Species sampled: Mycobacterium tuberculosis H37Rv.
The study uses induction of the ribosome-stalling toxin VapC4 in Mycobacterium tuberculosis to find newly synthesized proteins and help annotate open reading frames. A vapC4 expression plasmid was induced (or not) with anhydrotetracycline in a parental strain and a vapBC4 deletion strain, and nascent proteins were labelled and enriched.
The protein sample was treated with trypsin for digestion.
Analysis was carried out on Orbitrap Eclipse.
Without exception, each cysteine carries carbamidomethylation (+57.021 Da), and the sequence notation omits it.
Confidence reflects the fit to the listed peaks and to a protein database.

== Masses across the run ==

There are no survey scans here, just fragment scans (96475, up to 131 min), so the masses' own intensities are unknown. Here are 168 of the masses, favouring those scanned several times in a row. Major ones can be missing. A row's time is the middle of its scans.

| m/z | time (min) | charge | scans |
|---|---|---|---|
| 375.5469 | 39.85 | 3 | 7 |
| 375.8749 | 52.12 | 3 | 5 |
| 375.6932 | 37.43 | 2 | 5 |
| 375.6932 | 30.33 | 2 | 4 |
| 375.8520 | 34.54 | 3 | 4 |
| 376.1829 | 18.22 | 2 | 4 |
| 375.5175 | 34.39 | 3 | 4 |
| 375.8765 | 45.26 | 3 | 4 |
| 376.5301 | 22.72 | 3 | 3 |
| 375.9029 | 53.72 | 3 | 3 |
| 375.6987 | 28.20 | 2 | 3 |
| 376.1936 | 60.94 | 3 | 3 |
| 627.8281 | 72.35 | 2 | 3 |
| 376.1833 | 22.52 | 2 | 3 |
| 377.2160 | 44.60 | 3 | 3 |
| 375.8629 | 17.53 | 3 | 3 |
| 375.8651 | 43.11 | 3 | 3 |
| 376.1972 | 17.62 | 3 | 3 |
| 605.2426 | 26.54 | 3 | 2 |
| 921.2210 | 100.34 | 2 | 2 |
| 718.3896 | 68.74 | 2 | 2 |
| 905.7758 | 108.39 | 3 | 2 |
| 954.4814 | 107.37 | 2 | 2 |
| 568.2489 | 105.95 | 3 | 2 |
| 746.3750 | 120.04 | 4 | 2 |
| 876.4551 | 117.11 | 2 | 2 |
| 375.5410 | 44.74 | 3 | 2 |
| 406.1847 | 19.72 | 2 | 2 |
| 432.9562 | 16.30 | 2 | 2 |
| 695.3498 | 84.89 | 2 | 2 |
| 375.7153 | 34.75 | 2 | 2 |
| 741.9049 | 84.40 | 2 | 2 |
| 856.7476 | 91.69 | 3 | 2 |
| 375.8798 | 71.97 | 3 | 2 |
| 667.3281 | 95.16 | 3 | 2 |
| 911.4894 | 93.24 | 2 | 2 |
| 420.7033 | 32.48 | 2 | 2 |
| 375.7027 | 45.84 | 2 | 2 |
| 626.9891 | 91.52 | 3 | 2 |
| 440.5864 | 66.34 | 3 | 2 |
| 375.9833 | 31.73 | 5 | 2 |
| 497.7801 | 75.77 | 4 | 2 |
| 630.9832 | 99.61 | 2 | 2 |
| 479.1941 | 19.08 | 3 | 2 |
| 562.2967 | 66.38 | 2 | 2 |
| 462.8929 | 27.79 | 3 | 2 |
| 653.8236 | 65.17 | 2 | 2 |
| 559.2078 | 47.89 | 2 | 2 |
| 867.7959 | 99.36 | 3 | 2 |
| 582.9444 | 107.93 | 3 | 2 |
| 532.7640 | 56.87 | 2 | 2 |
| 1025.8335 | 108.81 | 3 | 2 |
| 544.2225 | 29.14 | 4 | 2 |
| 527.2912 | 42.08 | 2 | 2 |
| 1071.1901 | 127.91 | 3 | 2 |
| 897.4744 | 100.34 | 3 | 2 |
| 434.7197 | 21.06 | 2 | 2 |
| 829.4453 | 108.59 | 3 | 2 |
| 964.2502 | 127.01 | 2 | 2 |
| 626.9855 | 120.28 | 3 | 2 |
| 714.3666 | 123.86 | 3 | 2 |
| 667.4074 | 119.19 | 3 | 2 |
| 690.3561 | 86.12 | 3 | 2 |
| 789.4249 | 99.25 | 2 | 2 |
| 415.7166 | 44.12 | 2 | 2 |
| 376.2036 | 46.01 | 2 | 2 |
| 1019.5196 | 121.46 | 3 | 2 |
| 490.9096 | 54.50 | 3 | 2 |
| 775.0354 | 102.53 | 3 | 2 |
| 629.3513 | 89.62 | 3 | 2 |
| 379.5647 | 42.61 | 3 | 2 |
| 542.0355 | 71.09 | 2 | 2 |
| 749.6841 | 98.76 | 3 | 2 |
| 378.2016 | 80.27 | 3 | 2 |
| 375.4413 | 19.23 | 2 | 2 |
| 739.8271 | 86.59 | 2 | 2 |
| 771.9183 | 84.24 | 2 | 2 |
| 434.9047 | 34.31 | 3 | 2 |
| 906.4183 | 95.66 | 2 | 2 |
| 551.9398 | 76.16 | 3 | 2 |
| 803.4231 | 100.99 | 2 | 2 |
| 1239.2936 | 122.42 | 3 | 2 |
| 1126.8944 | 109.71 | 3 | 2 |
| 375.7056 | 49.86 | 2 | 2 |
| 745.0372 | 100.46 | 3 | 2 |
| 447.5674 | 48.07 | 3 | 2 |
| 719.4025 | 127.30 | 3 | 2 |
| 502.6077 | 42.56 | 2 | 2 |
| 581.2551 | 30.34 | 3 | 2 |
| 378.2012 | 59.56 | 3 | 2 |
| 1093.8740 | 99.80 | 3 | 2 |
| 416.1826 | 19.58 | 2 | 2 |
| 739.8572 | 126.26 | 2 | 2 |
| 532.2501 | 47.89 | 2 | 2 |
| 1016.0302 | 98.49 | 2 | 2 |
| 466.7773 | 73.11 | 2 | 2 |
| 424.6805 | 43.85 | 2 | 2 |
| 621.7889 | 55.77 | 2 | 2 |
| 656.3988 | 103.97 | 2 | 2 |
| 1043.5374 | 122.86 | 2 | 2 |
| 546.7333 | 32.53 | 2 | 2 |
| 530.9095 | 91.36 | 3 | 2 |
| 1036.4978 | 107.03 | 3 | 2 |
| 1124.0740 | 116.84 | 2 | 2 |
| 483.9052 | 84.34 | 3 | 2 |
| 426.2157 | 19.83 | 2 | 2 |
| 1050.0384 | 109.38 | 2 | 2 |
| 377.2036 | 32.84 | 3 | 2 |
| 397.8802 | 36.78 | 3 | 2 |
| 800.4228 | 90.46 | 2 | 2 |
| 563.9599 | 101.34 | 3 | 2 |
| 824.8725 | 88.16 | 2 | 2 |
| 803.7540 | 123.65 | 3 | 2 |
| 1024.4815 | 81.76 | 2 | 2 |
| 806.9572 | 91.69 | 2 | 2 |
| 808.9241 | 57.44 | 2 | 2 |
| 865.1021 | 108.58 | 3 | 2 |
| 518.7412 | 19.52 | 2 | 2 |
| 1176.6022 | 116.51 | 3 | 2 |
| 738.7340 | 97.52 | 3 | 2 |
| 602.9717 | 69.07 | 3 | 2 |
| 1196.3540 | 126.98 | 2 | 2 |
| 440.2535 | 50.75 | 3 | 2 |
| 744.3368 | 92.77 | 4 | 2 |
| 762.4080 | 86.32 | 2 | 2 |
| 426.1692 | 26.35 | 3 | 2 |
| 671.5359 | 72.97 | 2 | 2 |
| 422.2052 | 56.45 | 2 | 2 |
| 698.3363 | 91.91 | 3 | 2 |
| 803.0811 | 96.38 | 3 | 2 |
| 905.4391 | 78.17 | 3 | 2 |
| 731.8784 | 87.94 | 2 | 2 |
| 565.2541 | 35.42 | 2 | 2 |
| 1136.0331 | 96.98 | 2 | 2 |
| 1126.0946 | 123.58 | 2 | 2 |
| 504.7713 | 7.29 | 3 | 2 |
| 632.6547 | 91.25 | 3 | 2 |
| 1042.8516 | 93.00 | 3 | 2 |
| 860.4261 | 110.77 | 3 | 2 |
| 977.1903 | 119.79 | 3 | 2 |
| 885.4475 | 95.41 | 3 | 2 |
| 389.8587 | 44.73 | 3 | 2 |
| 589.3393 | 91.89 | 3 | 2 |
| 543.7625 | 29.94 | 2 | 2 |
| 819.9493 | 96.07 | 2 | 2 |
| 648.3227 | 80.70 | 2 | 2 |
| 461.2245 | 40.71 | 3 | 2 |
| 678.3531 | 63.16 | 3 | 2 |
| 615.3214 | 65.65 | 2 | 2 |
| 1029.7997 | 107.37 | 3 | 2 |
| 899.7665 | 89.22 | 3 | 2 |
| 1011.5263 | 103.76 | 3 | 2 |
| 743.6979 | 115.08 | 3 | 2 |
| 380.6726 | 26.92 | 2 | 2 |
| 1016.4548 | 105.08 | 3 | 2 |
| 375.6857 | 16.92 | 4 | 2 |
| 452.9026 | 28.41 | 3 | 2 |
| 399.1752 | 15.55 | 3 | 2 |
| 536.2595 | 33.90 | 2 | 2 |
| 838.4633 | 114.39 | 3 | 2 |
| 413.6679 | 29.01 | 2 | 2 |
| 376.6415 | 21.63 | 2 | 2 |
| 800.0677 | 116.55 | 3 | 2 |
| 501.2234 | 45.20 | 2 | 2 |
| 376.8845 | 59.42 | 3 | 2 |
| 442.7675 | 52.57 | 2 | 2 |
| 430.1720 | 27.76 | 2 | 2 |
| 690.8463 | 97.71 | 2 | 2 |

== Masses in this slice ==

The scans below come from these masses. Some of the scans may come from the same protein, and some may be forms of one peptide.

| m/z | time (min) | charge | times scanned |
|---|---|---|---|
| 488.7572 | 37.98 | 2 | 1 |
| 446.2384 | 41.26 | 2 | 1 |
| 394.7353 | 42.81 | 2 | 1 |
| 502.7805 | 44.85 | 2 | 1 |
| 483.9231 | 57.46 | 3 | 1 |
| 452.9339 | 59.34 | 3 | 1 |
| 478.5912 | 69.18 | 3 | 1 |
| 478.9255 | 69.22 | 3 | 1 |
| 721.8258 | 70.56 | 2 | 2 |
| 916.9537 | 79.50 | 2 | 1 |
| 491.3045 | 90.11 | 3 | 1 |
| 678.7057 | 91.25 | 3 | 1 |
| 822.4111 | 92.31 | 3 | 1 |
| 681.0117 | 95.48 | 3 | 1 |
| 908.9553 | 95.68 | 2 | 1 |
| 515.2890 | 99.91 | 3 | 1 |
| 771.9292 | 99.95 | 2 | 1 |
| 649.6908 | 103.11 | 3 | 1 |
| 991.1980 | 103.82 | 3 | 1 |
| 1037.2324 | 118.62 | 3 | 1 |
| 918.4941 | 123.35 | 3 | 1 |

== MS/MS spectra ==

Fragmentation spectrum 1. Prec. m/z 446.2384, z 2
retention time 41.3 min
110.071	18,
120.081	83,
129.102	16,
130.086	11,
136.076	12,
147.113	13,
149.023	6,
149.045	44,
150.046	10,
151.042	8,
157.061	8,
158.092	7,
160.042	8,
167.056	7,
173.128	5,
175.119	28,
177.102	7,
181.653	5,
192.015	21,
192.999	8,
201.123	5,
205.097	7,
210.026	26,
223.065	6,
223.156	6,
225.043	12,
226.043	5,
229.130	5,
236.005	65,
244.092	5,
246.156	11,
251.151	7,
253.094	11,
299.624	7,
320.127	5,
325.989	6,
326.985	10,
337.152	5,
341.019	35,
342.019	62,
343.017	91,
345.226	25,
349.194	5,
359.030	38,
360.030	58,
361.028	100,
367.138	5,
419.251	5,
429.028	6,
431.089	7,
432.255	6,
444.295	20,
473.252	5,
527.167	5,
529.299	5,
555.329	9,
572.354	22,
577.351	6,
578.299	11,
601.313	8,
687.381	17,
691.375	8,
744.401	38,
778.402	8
Peaks accounted for:
* 120.081 = immonium F
* 744.401 = y7
* 175.119 = y1
* 345.226 = y3
* 572.354 = y5
* 444.295 = y4
* 687.381 = y6
* 246.156 = y2
* 555.329 = y5-NH3
* 177.102 = a2
* 158.092 = y1-NH3
* 205.097 = b2
* 229.130 = y2-NH3
* 320.127 = b3
Peptide: FGDQVVAR (0.99)
Source protein: Coproporphyrinogen III oxidase (cgoX, P9WMP1)

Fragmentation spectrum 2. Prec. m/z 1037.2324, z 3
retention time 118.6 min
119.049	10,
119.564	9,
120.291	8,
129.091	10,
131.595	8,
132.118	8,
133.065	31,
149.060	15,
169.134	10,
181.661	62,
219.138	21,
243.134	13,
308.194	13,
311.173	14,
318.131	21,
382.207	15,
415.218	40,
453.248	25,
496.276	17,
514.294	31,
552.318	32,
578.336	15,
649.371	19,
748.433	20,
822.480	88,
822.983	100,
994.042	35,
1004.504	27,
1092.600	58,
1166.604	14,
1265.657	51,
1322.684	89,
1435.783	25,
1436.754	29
Peaks accounted for:
* 1322.684 = y14
* 1265.657 = y13
* 415.218 = b4
* 994.042 = y22^2+
* 514.294 = b5
* 453.248 = int. PAAAAA
* 1435.783 = y15
* 496.276 = b5-H2O
* 382.207 = int. PAAAA
* 311.173 = int. PAAA
Peptide: TALEVLGGWPVPAAAAAVIGPAGVLATHGDTAR (0.60)
Source protein: Conserved protein (Rv2257c, O53531), if the peptide is right

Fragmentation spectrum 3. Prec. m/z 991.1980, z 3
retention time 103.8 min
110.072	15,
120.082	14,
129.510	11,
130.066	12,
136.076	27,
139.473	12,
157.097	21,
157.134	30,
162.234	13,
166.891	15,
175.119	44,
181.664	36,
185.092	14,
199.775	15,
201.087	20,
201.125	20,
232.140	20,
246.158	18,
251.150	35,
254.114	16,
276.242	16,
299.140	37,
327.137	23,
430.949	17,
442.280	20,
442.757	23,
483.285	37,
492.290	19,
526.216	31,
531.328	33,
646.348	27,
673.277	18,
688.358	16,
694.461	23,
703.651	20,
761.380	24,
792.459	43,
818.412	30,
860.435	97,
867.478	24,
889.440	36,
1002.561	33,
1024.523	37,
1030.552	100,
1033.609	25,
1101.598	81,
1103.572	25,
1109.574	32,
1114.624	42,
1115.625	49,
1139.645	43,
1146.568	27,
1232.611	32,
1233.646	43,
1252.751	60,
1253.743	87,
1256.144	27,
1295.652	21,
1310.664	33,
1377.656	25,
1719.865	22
Peaks accounted for:
* 1030.552 = y10
* 860.435 = y8
* 1101.598 = y11
* 1252.751 = b12
* 175.119 = y1
* 1139.645 = b11
* 483.285 = b9-H2O^2+
* 251.150 = b2
* 531.328 = y5
* 1232.611 = y12
* 1256.144 = b26^2+
* 646.348 = y6
* 867.478 = b8-NH3
* 761.380 = y7
* 442.757 = b8^2+
* 157.097 = int. VG
* 201.125 = int. TV
* 442.280 = y4-H2O
* 492.290 = b9^2+
* 246.158 = y2
* 110.072 = immonium H
* 185.092 = int. PS
Peptide: LHPLPPQTVVGIPSSAGSMAGLVDDATLAR picked at isotope +1 (0.99)
Source protein: Coproporphyrinogen III oxidase (cgoX, P9WMP1)

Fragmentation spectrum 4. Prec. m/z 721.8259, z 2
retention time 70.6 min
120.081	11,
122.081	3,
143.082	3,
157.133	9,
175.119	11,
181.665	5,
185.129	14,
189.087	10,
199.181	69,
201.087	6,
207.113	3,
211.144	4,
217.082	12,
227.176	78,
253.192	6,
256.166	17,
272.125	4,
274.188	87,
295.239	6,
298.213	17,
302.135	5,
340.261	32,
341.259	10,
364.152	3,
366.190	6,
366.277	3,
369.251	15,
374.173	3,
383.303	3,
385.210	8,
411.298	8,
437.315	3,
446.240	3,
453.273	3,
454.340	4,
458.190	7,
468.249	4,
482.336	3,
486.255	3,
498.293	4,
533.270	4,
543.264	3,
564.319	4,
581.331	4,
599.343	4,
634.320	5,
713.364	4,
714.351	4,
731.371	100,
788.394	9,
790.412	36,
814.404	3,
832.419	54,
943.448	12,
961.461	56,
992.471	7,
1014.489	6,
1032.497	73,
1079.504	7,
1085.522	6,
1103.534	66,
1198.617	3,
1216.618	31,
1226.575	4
Peaks accounted for:
* 790.412 = y6
* 217.082 = b2
* 120.081 = immonium F
* 175.119 = y1
* 189.087 = a2
* 1079.504 = y9
* 992.471 = y8
* 1226.575 = y10
* 564.319 = y4
* 364.152 = b3
Peptide: SEFSSDPEFIER (0.90)
Source protein: Serine/threonine-protein kinase PknA (pknA, P9WI83)
Probable co-eluting peptide: LLLAAETPTSGDVR (2+), giving b2 227.176, y2 274.188, b3 340.261, b4 411.298, y4 446.240, b5 482.336, y5 533.270, y6 634.320, y7 731.371, y8 832.419, y9 961.461, y10 1032.497, y11 1103.534, y12 1216.618

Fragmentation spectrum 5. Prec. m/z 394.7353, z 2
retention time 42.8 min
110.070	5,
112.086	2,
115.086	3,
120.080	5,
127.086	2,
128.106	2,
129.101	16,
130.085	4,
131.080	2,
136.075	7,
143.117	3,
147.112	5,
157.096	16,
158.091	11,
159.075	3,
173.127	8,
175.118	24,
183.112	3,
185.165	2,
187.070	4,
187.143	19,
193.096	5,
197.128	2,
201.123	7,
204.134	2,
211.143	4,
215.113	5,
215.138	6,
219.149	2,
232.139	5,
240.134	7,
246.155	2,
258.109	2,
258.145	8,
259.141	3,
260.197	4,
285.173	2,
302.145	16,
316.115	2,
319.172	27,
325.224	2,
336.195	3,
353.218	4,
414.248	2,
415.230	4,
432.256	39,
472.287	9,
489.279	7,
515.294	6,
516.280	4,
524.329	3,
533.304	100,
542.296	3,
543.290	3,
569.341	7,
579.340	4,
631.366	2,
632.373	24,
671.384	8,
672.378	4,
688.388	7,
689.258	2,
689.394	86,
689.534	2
Peaks accounted for:
* 533.304 = y5
* 689.394 = y7
* 432.256 = y4
* 319.172 = y3
* 175.118 = y1
* 632.373 = y6
* 187.143 = int. TL-CO
* 129.101 = a2
* 302.145 = y3-NH3
* 157.096 = b2
* 158.091 = y1-NH3
* 671.384 = y7-H2O
* 258.145 = int. GVT
* 173.127 = int. VT-CO
* 201.123 = int. VT
* 240.134 = int. GVT-H2O
* 215.138 = int. TL
* 515.294 = y5-H2O
* 232.139 = y2
* 215.113 = y2-NH3
* 415.230 = y4-NH3
* 516.280 = y5-NH3
* 183.112 = int. VT-H2O
* 336.195 = y7-H2O^2+
* 414.248 = y4-H2O
* 112.086 = immonium R-NH3
* 197.128 = int. TL-H2O
Peptide: VGVTLSGR (0.99)
Source protein: Serine/threonine-protein kinase PknA (pknA, P9WI83)

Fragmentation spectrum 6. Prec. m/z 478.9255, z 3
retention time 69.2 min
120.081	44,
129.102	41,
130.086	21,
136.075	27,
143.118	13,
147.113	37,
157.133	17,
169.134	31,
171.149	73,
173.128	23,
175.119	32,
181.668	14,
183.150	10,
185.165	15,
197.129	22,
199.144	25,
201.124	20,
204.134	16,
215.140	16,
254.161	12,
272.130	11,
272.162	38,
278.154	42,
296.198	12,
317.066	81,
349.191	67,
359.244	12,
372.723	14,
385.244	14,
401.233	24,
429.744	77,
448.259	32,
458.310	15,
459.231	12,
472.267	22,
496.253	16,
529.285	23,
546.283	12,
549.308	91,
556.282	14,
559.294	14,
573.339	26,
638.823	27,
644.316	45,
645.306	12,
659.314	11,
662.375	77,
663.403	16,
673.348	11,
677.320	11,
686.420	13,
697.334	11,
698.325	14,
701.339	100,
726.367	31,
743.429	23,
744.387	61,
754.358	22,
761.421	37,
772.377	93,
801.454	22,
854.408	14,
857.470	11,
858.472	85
Peaks accounted for:
* 701.339 = b7
* 772.377 = b8
* 549.308 = y5
* 349.191 = y3
* 644.316 = b6
* 120.081 = immonium F
* 278.154 = y2
* 129.102 = y1-H2O
* 272.162 = int. TVA
* 147.113 = y1
* 448.259 = y4
* 401.233 = b3
* 529.285 = b5
* 472.267 = b4
* 754.358 = b8-H2O
* 130.086 = y1-NH3
* 385.244 = int. ALTV
* 254.161 = b2
* 673.348 = a7
Peptide: RPFAGDGALTVAMK picked at isotope +1 (0.99)
Source protein: Serine/threonine-protein kinase PknA (pknA, P9WI83)

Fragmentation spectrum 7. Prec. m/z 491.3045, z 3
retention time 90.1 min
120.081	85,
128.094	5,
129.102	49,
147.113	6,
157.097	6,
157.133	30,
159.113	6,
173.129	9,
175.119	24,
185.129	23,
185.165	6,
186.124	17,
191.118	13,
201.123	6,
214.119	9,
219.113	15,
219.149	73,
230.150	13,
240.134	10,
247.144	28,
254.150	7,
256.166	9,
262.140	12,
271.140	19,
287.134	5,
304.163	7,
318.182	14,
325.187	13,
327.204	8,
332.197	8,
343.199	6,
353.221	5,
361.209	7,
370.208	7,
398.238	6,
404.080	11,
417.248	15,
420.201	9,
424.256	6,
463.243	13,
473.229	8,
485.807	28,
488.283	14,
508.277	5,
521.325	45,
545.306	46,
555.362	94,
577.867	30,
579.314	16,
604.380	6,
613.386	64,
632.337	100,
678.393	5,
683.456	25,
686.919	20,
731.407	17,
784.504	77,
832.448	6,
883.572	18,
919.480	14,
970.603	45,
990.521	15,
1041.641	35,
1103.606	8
Peaks accounted for:
* 555.362 = y5
* 120.081 = immonium F
* 784.504 = y7
* 219.149 = a2
* 613.386 = y12^2+
* 970.603 = y9
* 521.325 = y10^2+
* 1041.641 = y10
* 157.133 = int. AL-CO
* 577.867 = y11^2+
* 485.807 = y9^2+
* 247.144 = b2
* 683.456 = y6
* 175.119 = y1
* 185.129 = int. AL
* 686.919 = y13^2+
* 883.572 = y8
* 219.113 = int. FA
* 318.182 = b3
* 230.150 = int. TK
* 191.118 = int. FA-CO
* 173.129 = int. VT-CO
* 256.166 = int. ALA
* 327.204 = int. TKP
* 332.197 = int. FAL
* 343.199 = int. ALAS
* 604.380 = y12-H2O^2+
* 201.123 = int. VT
Peptide: VFALASVTKPLVAR (0.99)
Source protein: Conserved protein (Rv2257c, O53531)
Probable co-eluting peptide: GVNVLASTVSGAIER (3+), giving b2 157.097, b3 271.140, y2 304.163, b4 370.208, y3 417.248, y4 488.283, y5 545.306, y6 632.337, y7 731.407, y8 832.448, y9 919.480, y10 990.521, y11 1103.606

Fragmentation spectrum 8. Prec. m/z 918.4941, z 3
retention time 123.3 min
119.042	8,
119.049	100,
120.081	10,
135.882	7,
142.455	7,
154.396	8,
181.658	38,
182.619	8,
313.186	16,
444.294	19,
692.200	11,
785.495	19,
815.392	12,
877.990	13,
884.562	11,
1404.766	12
Peaks accounted for:
* 785.495 = y7
* 444.294 = y4
* 313.186 = b3
* 1404.766 = y13
* 884.562 = y8
* 120.081 = immonium F
Peptide: QALPPGSGGPVFGALDGGYQVLLDGLVR (0.60)
Source protein: Coproporphyrinogen III oxidase (cgoX, P9WMP1), if the peptide is right

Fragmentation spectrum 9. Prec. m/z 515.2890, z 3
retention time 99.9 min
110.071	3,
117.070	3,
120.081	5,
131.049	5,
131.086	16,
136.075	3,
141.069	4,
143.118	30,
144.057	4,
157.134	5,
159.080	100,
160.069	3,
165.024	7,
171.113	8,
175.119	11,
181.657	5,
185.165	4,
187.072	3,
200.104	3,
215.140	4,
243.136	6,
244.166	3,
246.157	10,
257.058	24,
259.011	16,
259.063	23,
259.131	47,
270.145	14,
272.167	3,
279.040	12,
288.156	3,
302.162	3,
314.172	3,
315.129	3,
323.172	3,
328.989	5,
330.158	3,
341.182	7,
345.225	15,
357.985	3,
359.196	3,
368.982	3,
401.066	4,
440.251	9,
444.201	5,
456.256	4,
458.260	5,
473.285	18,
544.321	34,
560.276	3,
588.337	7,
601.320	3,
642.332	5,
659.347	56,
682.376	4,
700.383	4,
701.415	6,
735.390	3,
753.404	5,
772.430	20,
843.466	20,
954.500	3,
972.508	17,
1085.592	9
Peaks accounted for:
* 659.347 = y6
* 544.321 = y5
* 143.118 = a2
* 772.430 = y7
* 843.466 = y8
* 473.285 = y4
* 972.508 = y9
* 345.225 = y3
* 270.145 = int. VTS-H2O
* 175.119 = y1
* 246.157 = y2
* 1085.592 = y10
* 440.251 = b5-H2O
* 171.113 = b2
* 341.182 = b4-H2O
* 243.136 = int. IE
* 753.404 = b8-H2O
* 458.260 = b5
* 642.332 = y6-NH3
* 700.383 = b7
* 456.256 = y4-NH3
* 215.140 = int. IE-CO
* 682.376 = b7-H2O
* 200.104 = int. AQ
* 288.156 = int. VTS
* 359.196 = b4
* 314.172 = int. IEA
* 954.500 = y9-H2O
* 187.072 = int. DA
* 315.129 = int. DAQ
* 244.166 = a3
Peptide: AVTSVIEALDAQVAR picked at isotope +1 (0.99)
Source protein: Coproporphyrinogen III oxidase (cgoX, P9WMP1)

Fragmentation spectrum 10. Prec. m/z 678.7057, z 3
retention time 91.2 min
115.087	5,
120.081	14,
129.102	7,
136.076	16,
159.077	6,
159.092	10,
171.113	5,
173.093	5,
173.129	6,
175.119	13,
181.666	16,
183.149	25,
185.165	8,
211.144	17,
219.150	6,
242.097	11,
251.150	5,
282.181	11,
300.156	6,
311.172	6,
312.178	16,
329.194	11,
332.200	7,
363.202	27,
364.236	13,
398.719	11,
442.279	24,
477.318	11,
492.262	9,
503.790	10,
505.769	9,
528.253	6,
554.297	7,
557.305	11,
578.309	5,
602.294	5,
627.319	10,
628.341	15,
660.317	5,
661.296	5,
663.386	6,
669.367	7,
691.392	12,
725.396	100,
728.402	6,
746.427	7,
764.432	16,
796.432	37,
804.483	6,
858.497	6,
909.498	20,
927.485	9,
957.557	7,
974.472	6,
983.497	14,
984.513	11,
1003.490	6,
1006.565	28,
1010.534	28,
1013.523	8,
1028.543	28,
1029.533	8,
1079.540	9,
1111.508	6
Peaks accounted for:
* 725.396 = y7
* 796.432 = y8
* 1006.565 = y10
* 1010.534 = b9-H2O
* 1028.543 = b9
* 363.202 = y7^2+
* 183.149 = int. PI-CO
* 442.279 = y4
* 211.144 = int. PI
* 764.432 = b7
* 136.076 = immonium Y
* 628.341 = y6
* 364.236 = b3
* 175.119 = y1
* 282.181 = int. PIA
* 557.305 = y5
* 398.719 = y8^2+
* 329.194 = y3
* 477.318 = b4
* 503.790 = y10^2+
* 927.485 = b8
* 505.769 = b9-H2O^2+
* 332.200 = b6^2+
* 746.427 = b7-H2O
* 554.297 = b10-H2O^2+
* 663.386 = b6
* 300.156 = int. IAD
* 251.150 = int. IH
Peptide: LIHIADTYTPIAPADLPGR (0.99)
Source protein: Conserved protein (Rv3832c, P96246)
Probable co-eluting peptide: VVQHNLLCDWEDTQSM(ox)IVTDHR (4+), giving y2 312.178, y4 528.253, b5 578.309, y5 627.319, b6 691.392, y8 974.472

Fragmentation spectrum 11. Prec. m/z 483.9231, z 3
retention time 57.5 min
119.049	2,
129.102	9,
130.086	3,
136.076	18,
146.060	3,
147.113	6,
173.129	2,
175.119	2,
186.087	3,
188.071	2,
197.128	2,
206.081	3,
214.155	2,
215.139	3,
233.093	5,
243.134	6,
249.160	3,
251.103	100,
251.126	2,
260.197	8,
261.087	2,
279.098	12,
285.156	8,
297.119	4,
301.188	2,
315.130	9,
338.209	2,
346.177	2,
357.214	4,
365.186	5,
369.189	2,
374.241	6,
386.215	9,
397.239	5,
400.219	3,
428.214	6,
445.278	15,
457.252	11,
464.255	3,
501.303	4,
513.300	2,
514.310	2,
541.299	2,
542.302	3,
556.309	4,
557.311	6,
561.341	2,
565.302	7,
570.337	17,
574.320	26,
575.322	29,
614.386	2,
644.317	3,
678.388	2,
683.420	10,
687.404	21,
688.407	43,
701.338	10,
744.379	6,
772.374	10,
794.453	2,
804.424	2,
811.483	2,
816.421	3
Peaks accounted for:
* 772.374 = b8
* 701.338 = b7
* 129.102 = y1-H2O
* 565.302 = y5
* 147.113 = y1
* 744.379 = a8
* 365.186 = y3
* 501.303 = y5-CH4SO
* 644.317 = b6
* 130.086 = y1-NH3
* 464.255 = y4
* 614.386 = y6-CH4SO
* 301.188 = y3-CH4SO
* 678.388 = y6
Peptide: RPFAGDGALTVAM(ox)K (0.90)
Source protein: Serine/threonine-protein kinase PknA (pknA, P9WI83)
Probable co-eluting peptide: GVQILAPGGR (2+), giving y1 175.119, b3 285.156, y4 386.215, y5 457.252, y6 570.337, y7 683.420, y8 811.483

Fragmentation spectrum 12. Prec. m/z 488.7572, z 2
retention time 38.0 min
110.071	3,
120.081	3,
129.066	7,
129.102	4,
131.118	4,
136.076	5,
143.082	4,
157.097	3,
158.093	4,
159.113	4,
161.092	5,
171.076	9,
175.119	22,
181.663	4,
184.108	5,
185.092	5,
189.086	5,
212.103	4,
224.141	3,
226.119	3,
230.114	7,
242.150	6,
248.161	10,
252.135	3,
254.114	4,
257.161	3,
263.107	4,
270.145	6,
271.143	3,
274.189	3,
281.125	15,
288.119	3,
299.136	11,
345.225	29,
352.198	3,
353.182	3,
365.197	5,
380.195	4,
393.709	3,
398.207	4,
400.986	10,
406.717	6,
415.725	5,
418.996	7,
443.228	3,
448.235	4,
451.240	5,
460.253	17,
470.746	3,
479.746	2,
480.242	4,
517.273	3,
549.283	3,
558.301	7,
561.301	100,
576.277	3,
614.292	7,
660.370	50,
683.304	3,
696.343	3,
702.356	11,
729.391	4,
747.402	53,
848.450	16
Peaks accounted for:
* 561.301 = y5
* 747.402 = y7
* 660.370 = y6
* 345.225 = y3
* 175.119 = y1
* 460.253 = y4
* 848.450 = y8
* 299.136 = b4-H2O
* 171.076 = int. TS-H2O
* 129.066 = b2
* 230.114 = b3
* 415.725 = y8-H2O^2+
* 451.240 = y9-H2O^2+
* 365.197 = y7-H2O^2+
* 161.092 = int. TS-CO
* 189.086 = int. TS
* 212.103 = b3-H2O
* 158.093 = y1-NH3
* 729.391 = y7-H2O
* 480.242 = parent-NH3^2+
* 398.207 = b5-H2O
* 288.119 = int. TDA
* 257.161 = y2-NH3
* 443.228 = y4-NH3
* 274.189 = y2
Peptide: GATSVTDAVR (0.99)
Source protein: Coproporphyrinogen III oxidase (cgoX, P9WMP1)

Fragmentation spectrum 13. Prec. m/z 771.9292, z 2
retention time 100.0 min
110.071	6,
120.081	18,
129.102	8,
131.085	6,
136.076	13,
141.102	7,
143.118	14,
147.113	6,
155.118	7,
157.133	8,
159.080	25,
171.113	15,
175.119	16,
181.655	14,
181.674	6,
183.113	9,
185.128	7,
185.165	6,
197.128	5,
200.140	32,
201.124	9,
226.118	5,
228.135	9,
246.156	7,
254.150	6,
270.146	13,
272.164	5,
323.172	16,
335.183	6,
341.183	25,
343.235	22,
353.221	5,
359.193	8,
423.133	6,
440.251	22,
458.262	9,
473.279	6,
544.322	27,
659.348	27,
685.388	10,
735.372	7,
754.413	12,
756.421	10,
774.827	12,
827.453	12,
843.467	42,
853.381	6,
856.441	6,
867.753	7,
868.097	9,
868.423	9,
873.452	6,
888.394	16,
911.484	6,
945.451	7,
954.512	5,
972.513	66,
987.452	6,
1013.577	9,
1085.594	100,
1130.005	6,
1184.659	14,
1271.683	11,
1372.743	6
Peaks accounted for:
* 1085.594 = y10
* 972.513 = y9
* 843.467 = y8
* 200.140 = int. QV-CO
* 544.322 = y5
* 659.348 = y6
* 341.183 = b4-H2O
* 440.251 = b5-H2O
* 175.119 = y1
* 171.113 = b2
* 1184.659 = y11
* 143.118 = a2
* 754.413 = y7-H2O
* 1271.683 = y12
* 201.124 = int. VT
* 458.262 = b5
* 183.113 = int. VT-H2O
* 228.135 = int. QV
* 157.133 = int. AL-CO
* 359.193 = b4
* 185.128 = int. AL
* 246.156 = y2
* 1372.743 = y13
* 254.150 = b3-H2O
* 473.279 = y4
* 954.512 = y9-H2O
* 272.164 = b3
Peptide: AVTSVIEALDAQVAR (0.99)
Source protein: Coproporphyrinogen III oxidase (cgoX, P9WMP1)

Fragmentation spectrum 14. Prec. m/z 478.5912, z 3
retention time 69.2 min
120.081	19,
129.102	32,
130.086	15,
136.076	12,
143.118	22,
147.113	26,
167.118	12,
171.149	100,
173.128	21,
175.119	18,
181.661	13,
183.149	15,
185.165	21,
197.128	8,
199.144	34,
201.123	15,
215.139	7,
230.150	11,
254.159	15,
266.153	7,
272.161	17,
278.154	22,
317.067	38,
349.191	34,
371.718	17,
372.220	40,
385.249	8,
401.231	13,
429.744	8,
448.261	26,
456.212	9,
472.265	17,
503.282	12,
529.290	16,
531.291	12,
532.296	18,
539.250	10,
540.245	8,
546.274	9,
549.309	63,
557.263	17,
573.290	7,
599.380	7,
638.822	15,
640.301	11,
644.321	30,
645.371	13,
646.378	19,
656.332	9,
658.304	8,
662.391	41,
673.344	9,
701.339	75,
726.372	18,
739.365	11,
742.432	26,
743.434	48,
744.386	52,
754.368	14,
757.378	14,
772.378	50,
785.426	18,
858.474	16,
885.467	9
Against scan 11, this peptide measures about 16.00 Da lighter. Shared peaks include that scan's b6, b7, b8 and y1. Shifted by that mass: scan 11's y3 to 349.191, y4 to 448.261, y5 to 549.309, y6 to 662.391.
Peaks accounted for:
* 701.339 = b7
* 549.309 = y5
* 744.386 = a8
* 772.378 = b8
* 662.391 = y6
* 349.191 = y3
* 129.102 = y1-H2O
* 644.321 = b6
* 448.261 = y4
* 147.113 = y1
* 278.154 = y2
* 120.081 = immonium F
* 272.161 = int. TVA
* 472.265 = b4
* 529.290 = b5
* 130.086 = y1-NH3
* 254.159 = b2
* 754.368 = b8-H2O
* 645.371 = y6-NH3
* 401.231 = b3
* 531.291 = y5-H2O
* 673.344 = a7
* 885.467 = b9
* 385.249 = int. ALTV
* 266.153 = y5-H2O^2+
Peptide: RPFAGDGALTVAMK (0.99)
Source protein: Serine/threonine-protein kinase PknA (pknA, P9WI83)

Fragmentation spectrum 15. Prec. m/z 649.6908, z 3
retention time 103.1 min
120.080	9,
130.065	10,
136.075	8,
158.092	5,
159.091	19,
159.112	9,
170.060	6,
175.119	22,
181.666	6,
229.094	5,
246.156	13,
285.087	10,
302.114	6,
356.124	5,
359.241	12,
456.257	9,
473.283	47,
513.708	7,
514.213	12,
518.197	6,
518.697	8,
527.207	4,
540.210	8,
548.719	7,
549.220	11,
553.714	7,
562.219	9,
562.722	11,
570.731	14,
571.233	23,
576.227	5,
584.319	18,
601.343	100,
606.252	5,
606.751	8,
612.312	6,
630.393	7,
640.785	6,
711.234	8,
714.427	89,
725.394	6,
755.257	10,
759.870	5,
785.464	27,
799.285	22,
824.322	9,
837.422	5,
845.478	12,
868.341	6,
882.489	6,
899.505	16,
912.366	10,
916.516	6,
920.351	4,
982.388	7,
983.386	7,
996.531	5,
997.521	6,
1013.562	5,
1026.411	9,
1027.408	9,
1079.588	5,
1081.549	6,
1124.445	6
Peaks accounted for:
* 175.119 = y1
* 899.505 = y10-NH3
* 845.478 = y9
* 159.112 = a2
* 136.075 = immonium Y
* 630.393 = y6
* 916.516 = y10
* 1079.588 = y11
* 158.092 = y1-NH3
Peptide: SVDPLLSGVYAGSAATIGLR (0.90)
Source protein: Coproporphyrinogen III oxidase (cgoX, P9WMP1)

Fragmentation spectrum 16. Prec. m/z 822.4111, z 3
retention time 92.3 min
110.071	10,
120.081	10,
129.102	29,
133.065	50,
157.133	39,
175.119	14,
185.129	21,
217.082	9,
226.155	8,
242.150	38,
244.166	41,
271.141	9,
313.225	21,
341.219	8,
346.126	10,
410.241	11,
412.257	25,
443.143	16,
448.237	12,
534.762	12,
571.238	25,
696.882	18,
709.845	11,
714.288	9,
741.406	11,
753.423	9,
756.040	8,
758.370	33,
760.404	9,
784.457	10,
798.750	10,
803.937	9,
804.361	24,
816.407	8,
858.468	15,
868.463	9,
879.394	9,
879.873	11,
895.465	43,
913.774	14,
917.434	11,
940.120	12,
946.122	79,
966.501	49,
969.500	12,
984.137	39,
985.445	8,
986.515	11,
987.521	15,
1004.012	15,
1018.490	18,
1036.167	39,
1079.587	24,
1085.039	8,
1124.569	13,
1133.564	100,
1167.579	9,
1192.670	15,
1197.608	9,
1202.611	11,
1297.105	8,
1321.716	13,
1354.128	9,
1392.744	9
Peaks accounted for:
* 858.468 = y8
* 987.521 = y9 isotope
* 175.119 = y1
* 1124.569 = y20^2+
* 969.500 = y9-NH3
* 986.515 = y9
* 110.071 = immonium H
* 120.081 = immonium F
* 346.126 = b3
* 217.082 = b2
* 816.407 = parent-NH3^3+
Peptide: TDELDATHTPIFHQVEGLAVDR picked at isotope +1 (0.35); TDELDATHTPIFHQ(deam)VEGLAVDR (0.15)
The extra dalton could be deamidation or an isotope peak.
Source protein: Phenylalanine--tRNA ligase alpha subunit (pheS, P9WFU3), if the peptide is right

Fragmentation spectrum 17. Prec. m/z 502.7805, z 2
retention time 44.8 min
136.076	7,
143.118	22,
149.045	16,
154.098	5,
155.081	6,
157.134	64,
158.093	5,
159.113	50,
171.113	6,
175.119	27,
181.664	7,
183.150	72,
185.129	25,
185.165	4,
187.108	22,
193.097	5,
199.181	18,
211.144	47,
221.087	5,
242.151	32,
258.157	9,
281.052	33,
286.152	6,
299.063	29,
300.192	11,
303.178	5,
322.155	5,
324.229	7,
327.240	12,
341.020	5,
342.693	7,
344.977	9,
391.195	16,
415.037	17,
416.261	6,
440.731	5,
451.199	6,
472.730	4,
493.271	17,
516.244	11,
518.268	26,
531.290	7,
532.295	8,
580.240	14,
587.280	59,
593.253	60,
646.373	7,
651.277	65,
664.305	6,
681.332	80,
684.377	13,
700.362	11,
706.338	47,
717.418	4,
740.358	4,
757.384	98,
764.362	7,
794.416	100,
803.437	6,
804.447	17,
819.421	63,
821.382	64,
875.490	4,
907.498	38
Peaks accounted for:
* 794.416 = y6
* 681.332 = y5
* 183.150 = a2
* 211.144 = b2
* 907.498 = y7
* 175.119 = y1
* 518.268 = y4
* 684.377 = b6-H2O
* 136.076 = immonium Y
* 324.229 = b3
* 664.305 = y5-NH3
* 286.152 = y2-NH3
* 303.178 = y2
* 158.093 = y1-NH3
Peptide: PLIYSQQR (0.99)
Source protein: Coproporphyrinogen III oxidase (cgoX, P9WMP1)

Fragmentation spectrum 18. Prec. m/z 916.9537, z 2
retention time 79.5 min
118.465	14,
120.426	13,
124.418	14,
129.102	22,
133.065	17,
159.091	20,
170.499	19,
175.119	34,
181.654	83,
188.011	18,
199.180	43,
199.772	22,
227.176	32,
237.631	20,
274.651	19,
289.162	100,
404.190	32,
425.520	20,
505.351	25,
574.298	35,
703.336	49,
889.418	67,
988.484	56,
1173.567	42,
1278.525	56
Peaks accounted for:
* 289.162 = y2
* 889.418 = y7
* 988.484 = y8
* 703.336 = y6
* 199.180 = a2
* 1173.567 = y10
* 574.298 = y5
* 175.119 = y1
* 404.190 = y3
* 227.176 = b2
* 159.091 = immonium W
Peptide: LIATGGM(ox)GQVWEAVDNR (0.99)
Source protein: Serine/threonine-protein kinase PknA (pknA, P9WI83)

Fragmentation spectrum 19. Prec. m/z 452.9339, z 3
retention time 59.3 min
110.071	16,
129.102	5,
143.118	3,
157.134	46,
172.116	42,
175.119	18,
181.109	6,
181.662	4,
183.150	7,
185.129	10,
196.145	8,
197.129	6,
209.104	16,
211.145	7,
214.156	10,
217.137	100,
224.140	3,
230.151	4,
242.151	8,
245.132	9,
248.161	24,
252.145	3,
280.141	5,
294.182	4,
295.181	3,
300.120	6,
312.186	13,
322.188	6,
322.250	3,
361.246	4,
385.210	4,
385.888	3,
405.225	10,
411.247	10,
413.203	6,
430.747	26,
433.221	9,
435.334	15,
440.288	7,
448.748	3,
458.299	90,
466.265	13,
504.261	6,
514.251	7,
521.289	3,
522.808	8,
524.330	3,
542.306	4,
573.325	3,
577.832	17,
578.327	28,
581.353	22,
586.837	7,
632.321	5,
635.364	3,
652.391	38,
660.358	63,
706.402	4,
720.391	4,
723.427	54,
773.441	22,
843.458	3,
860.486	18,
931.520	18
Peaks accounted for:
* 723.427 = y7
* 157.134 = a2
* 652.391 = y6
* 578.327 = y11-NH3^2+
* 430.747 = y8^2+
* 581.353 = y5
* 860.486 = y8
* 931.520 = y9
* 175.119 = y1
* 110.071 = immonium H
* 466.265 = y9^2+
* 411.247 = y3
* 185.129 = b2
* 522.808 = y10^2+
* 242.151 = int. AGL
* 586.837 = y11^2+
* 322.188 = int. IAH
* 280.141 = int. AHA
* 706.402 = y7-NH3
* 295.181 = b3-H2O
* 524.330 = y4
* 843.458 = y8-NH3
* 635.364 = y6-NH3
Peptide: ALQIAHAAGLVHR (0.99)
Source protein: Serine/threonine-protein kinase PknA (pknA, P9WI83)
Probable co-eluting peptide: MISDPLTK (2+), giving b2 245.132, y2 248.161, y3 361.246, y4 458.299, y5 573.325, y6 660.358, y7 773.441

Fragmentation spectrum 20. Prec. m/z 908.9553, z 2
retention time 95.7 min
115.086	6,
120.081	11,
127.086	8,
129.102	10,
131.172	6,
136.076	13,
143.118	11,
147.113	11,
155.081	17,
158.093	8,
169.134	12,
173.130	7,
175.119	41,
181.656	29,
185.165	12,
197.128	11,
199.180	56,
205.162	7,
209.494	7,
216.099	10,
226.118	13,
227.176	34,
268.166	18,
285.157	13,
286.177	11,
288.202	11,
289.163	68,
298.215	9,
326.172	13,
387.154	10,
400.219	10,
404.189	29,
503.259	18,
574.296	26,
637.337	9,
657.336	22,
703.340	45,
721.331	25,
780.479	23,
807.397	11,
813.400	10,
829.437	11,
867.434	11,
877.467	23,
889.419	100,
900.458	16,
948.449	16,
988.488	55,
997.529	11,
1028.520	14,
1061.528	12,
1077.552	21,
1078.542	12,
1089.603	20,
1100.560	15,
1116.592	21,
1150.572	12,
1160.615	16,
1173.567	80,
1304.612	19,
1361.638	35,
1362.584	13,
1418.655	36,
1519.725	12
Compared with scan 18, this peptide measures about 16.00 Da lighter. Recurring here: that scan's y1, y2, y3, y5, y6, y7, y8 and y10.
Peaks accounted for:
* 889.419 = y7
* 1173.567 = y10
* 289.163 = y2
* 199.180 = a2
* 988.488 = y8
* 703.340 = y6
* 175.119 = y1
* 1418.655 = y13
* 1361.638 = y12
* 227.176 = b2
* 404.189 = y3
* 574.296 = y5
* 1304.612 = y11
* 503.259 = y4
* 268.166 = int. IAT-H2O
* 285.157 = int. GQV
* 286.177 = int. IAT
* 216.099 = int. TGG
* 298.215 = b3
* 158.093 = y1-NH3
Peptide: LIATGGMGQVWEAVDNR (0.99)
Source protein: Serine/threonine-protein kinase PknA (pknA, P9WI83)

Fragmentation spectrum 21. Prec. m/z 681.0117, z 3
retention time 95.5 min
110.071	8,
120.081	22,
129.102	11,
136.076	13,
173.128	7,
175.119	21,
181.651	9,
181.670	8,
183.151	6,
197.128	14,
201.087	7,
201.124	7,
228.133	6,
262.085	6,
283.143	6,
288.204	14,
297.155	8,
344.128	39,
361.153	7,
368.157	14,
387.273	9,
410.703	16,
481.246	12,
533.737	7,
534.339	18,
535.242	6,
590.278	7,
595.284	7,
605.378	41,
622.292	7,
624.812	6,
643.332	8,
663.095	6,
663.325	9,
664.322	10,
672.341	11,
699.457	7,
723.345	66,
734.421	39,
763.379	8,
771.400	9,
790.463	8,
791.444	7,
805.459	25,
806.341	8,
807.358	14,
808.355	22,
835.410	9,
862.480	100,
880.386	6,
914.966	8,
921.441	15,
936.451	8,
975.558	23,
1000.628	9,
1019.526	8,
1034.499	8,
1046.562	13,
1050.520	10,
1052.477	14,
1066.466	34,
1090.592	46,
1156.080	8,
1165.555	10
Peaks accounted for:
* 862.480 = y8
* 723.345 = b7
* 1090.592 = y10
* 605.378 = y5
* 344.128 = int. PMD
* 734.421 = y6
* 1066.466 = b10
* 805.459 = y7
* 975.558 = y9
* 120.081 = immonium F
* 175.119 = y1
* 534.339 = y4
* 410.703 = b8^2+
* 368.157 = b3
* 288.204 = y2
* 481.246 = b4
* 387.273 = y3
* 110.071 = immonium H
* 201.087 = int. AE
* 533.737 = b10^2+
* 590.278 = b11^2+
* 595.284 = b6
* 283.143 = int. GQP
* 228.133 = int. IGG
Peptide: TEHIGGQPMDLGAEAFVLR (0.99)
Source protein: Coproporphyrinogen III oxidase (cgoX, P9WMP1)

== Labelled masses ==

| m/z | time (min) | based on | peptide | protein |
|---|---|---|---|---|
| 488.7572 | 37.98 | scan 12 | GATSVTDAVR | cgoX |
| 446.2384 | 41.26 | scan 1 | FGDQVVAR | cgoX |
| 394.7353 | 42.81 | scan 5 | VGVTLSGR | pknA |
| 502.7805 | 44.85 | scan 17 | PLIYSQQR | cgoX |
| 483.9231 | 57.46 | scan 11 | RPFAGDGALTVAM(ox)K | pknA |
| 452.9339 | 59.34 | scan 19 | ALQIAHAAGLVHR | pknA |
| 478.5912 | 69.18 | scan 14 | RPFAGDGALTVAMK | pknA |
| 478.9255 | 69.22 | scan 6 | RPFAGDGALTVAMK picked at isotope +1 | pknA |
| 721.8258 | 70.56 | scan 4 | SEFSSDPEFIER | pknA |
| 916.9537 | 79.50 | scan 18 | LIATGGM(ox)GQVWEAVDNR | pknA |
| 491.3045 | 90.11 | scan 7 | VFALASVTKPLVAR | Conserved protein (O53531) |
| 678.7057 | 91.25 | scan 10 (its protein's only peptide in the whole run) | LIHIADTYTPIAPADLPGR | Conserved protein (P96246) (rests on one peptide) |
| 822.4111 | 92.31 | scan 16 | TDELDATHTPIFHQVEGLAVDR picked at isotope +1 (only a guess) | pheS, if the peptide is right |
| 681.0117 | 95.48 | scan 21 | TEHIGGQPMDLGAEAFVLR | cgoX |
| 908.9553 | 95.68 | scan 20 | LIATGGMGQVWEAVDNR | pknA |
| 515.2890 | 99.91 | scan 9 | AVTSVIEALDAQVAR picked at isotope +1 | cgoX |
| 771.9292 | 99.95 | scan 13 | AVTSVIEALDAQVAR | cgoX |
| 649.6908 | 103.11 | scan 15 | SVDPLLSGVYAGSAATIGLR | cgoX |
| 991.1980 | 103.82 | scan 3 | LHPLPPQTVVGIPSSAGSMAGLVDDATLAR picked at isotope +1 | cgoX |
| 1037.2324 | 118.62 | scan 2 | TALEVLGGWPVPAAAAAVIGPAGVLATHGDTAR (uncertain) | Conserved protein (O53531), if the peptide is right |
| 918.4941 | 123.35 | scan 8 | QALPPGSGGPVFGALDGGYQVLLDGLVR (uncertain) | cgoX, if the peptide is right |

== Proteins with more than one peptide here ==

- Scans 1, 3, 9, 12, 13, 15, 17 and 21: 7 peptides of Coproporphyrinogen III oxidase (cgoX, P9WMP1). These scans cover residues 47-65, 90-127, 154-181, 194-203 and 438-452 of its 452 residues. Scan 8 may belong here too.
- Scans 4, 5, 6, 11, 14, 18, 19 and 20: 5 peptides of Serine/threonine-protein kinase PknA (pknA, P9WI83). These scans cover residues 5-12, 18-34, 46-57, 128-140 and 215-228 of its 431 residues.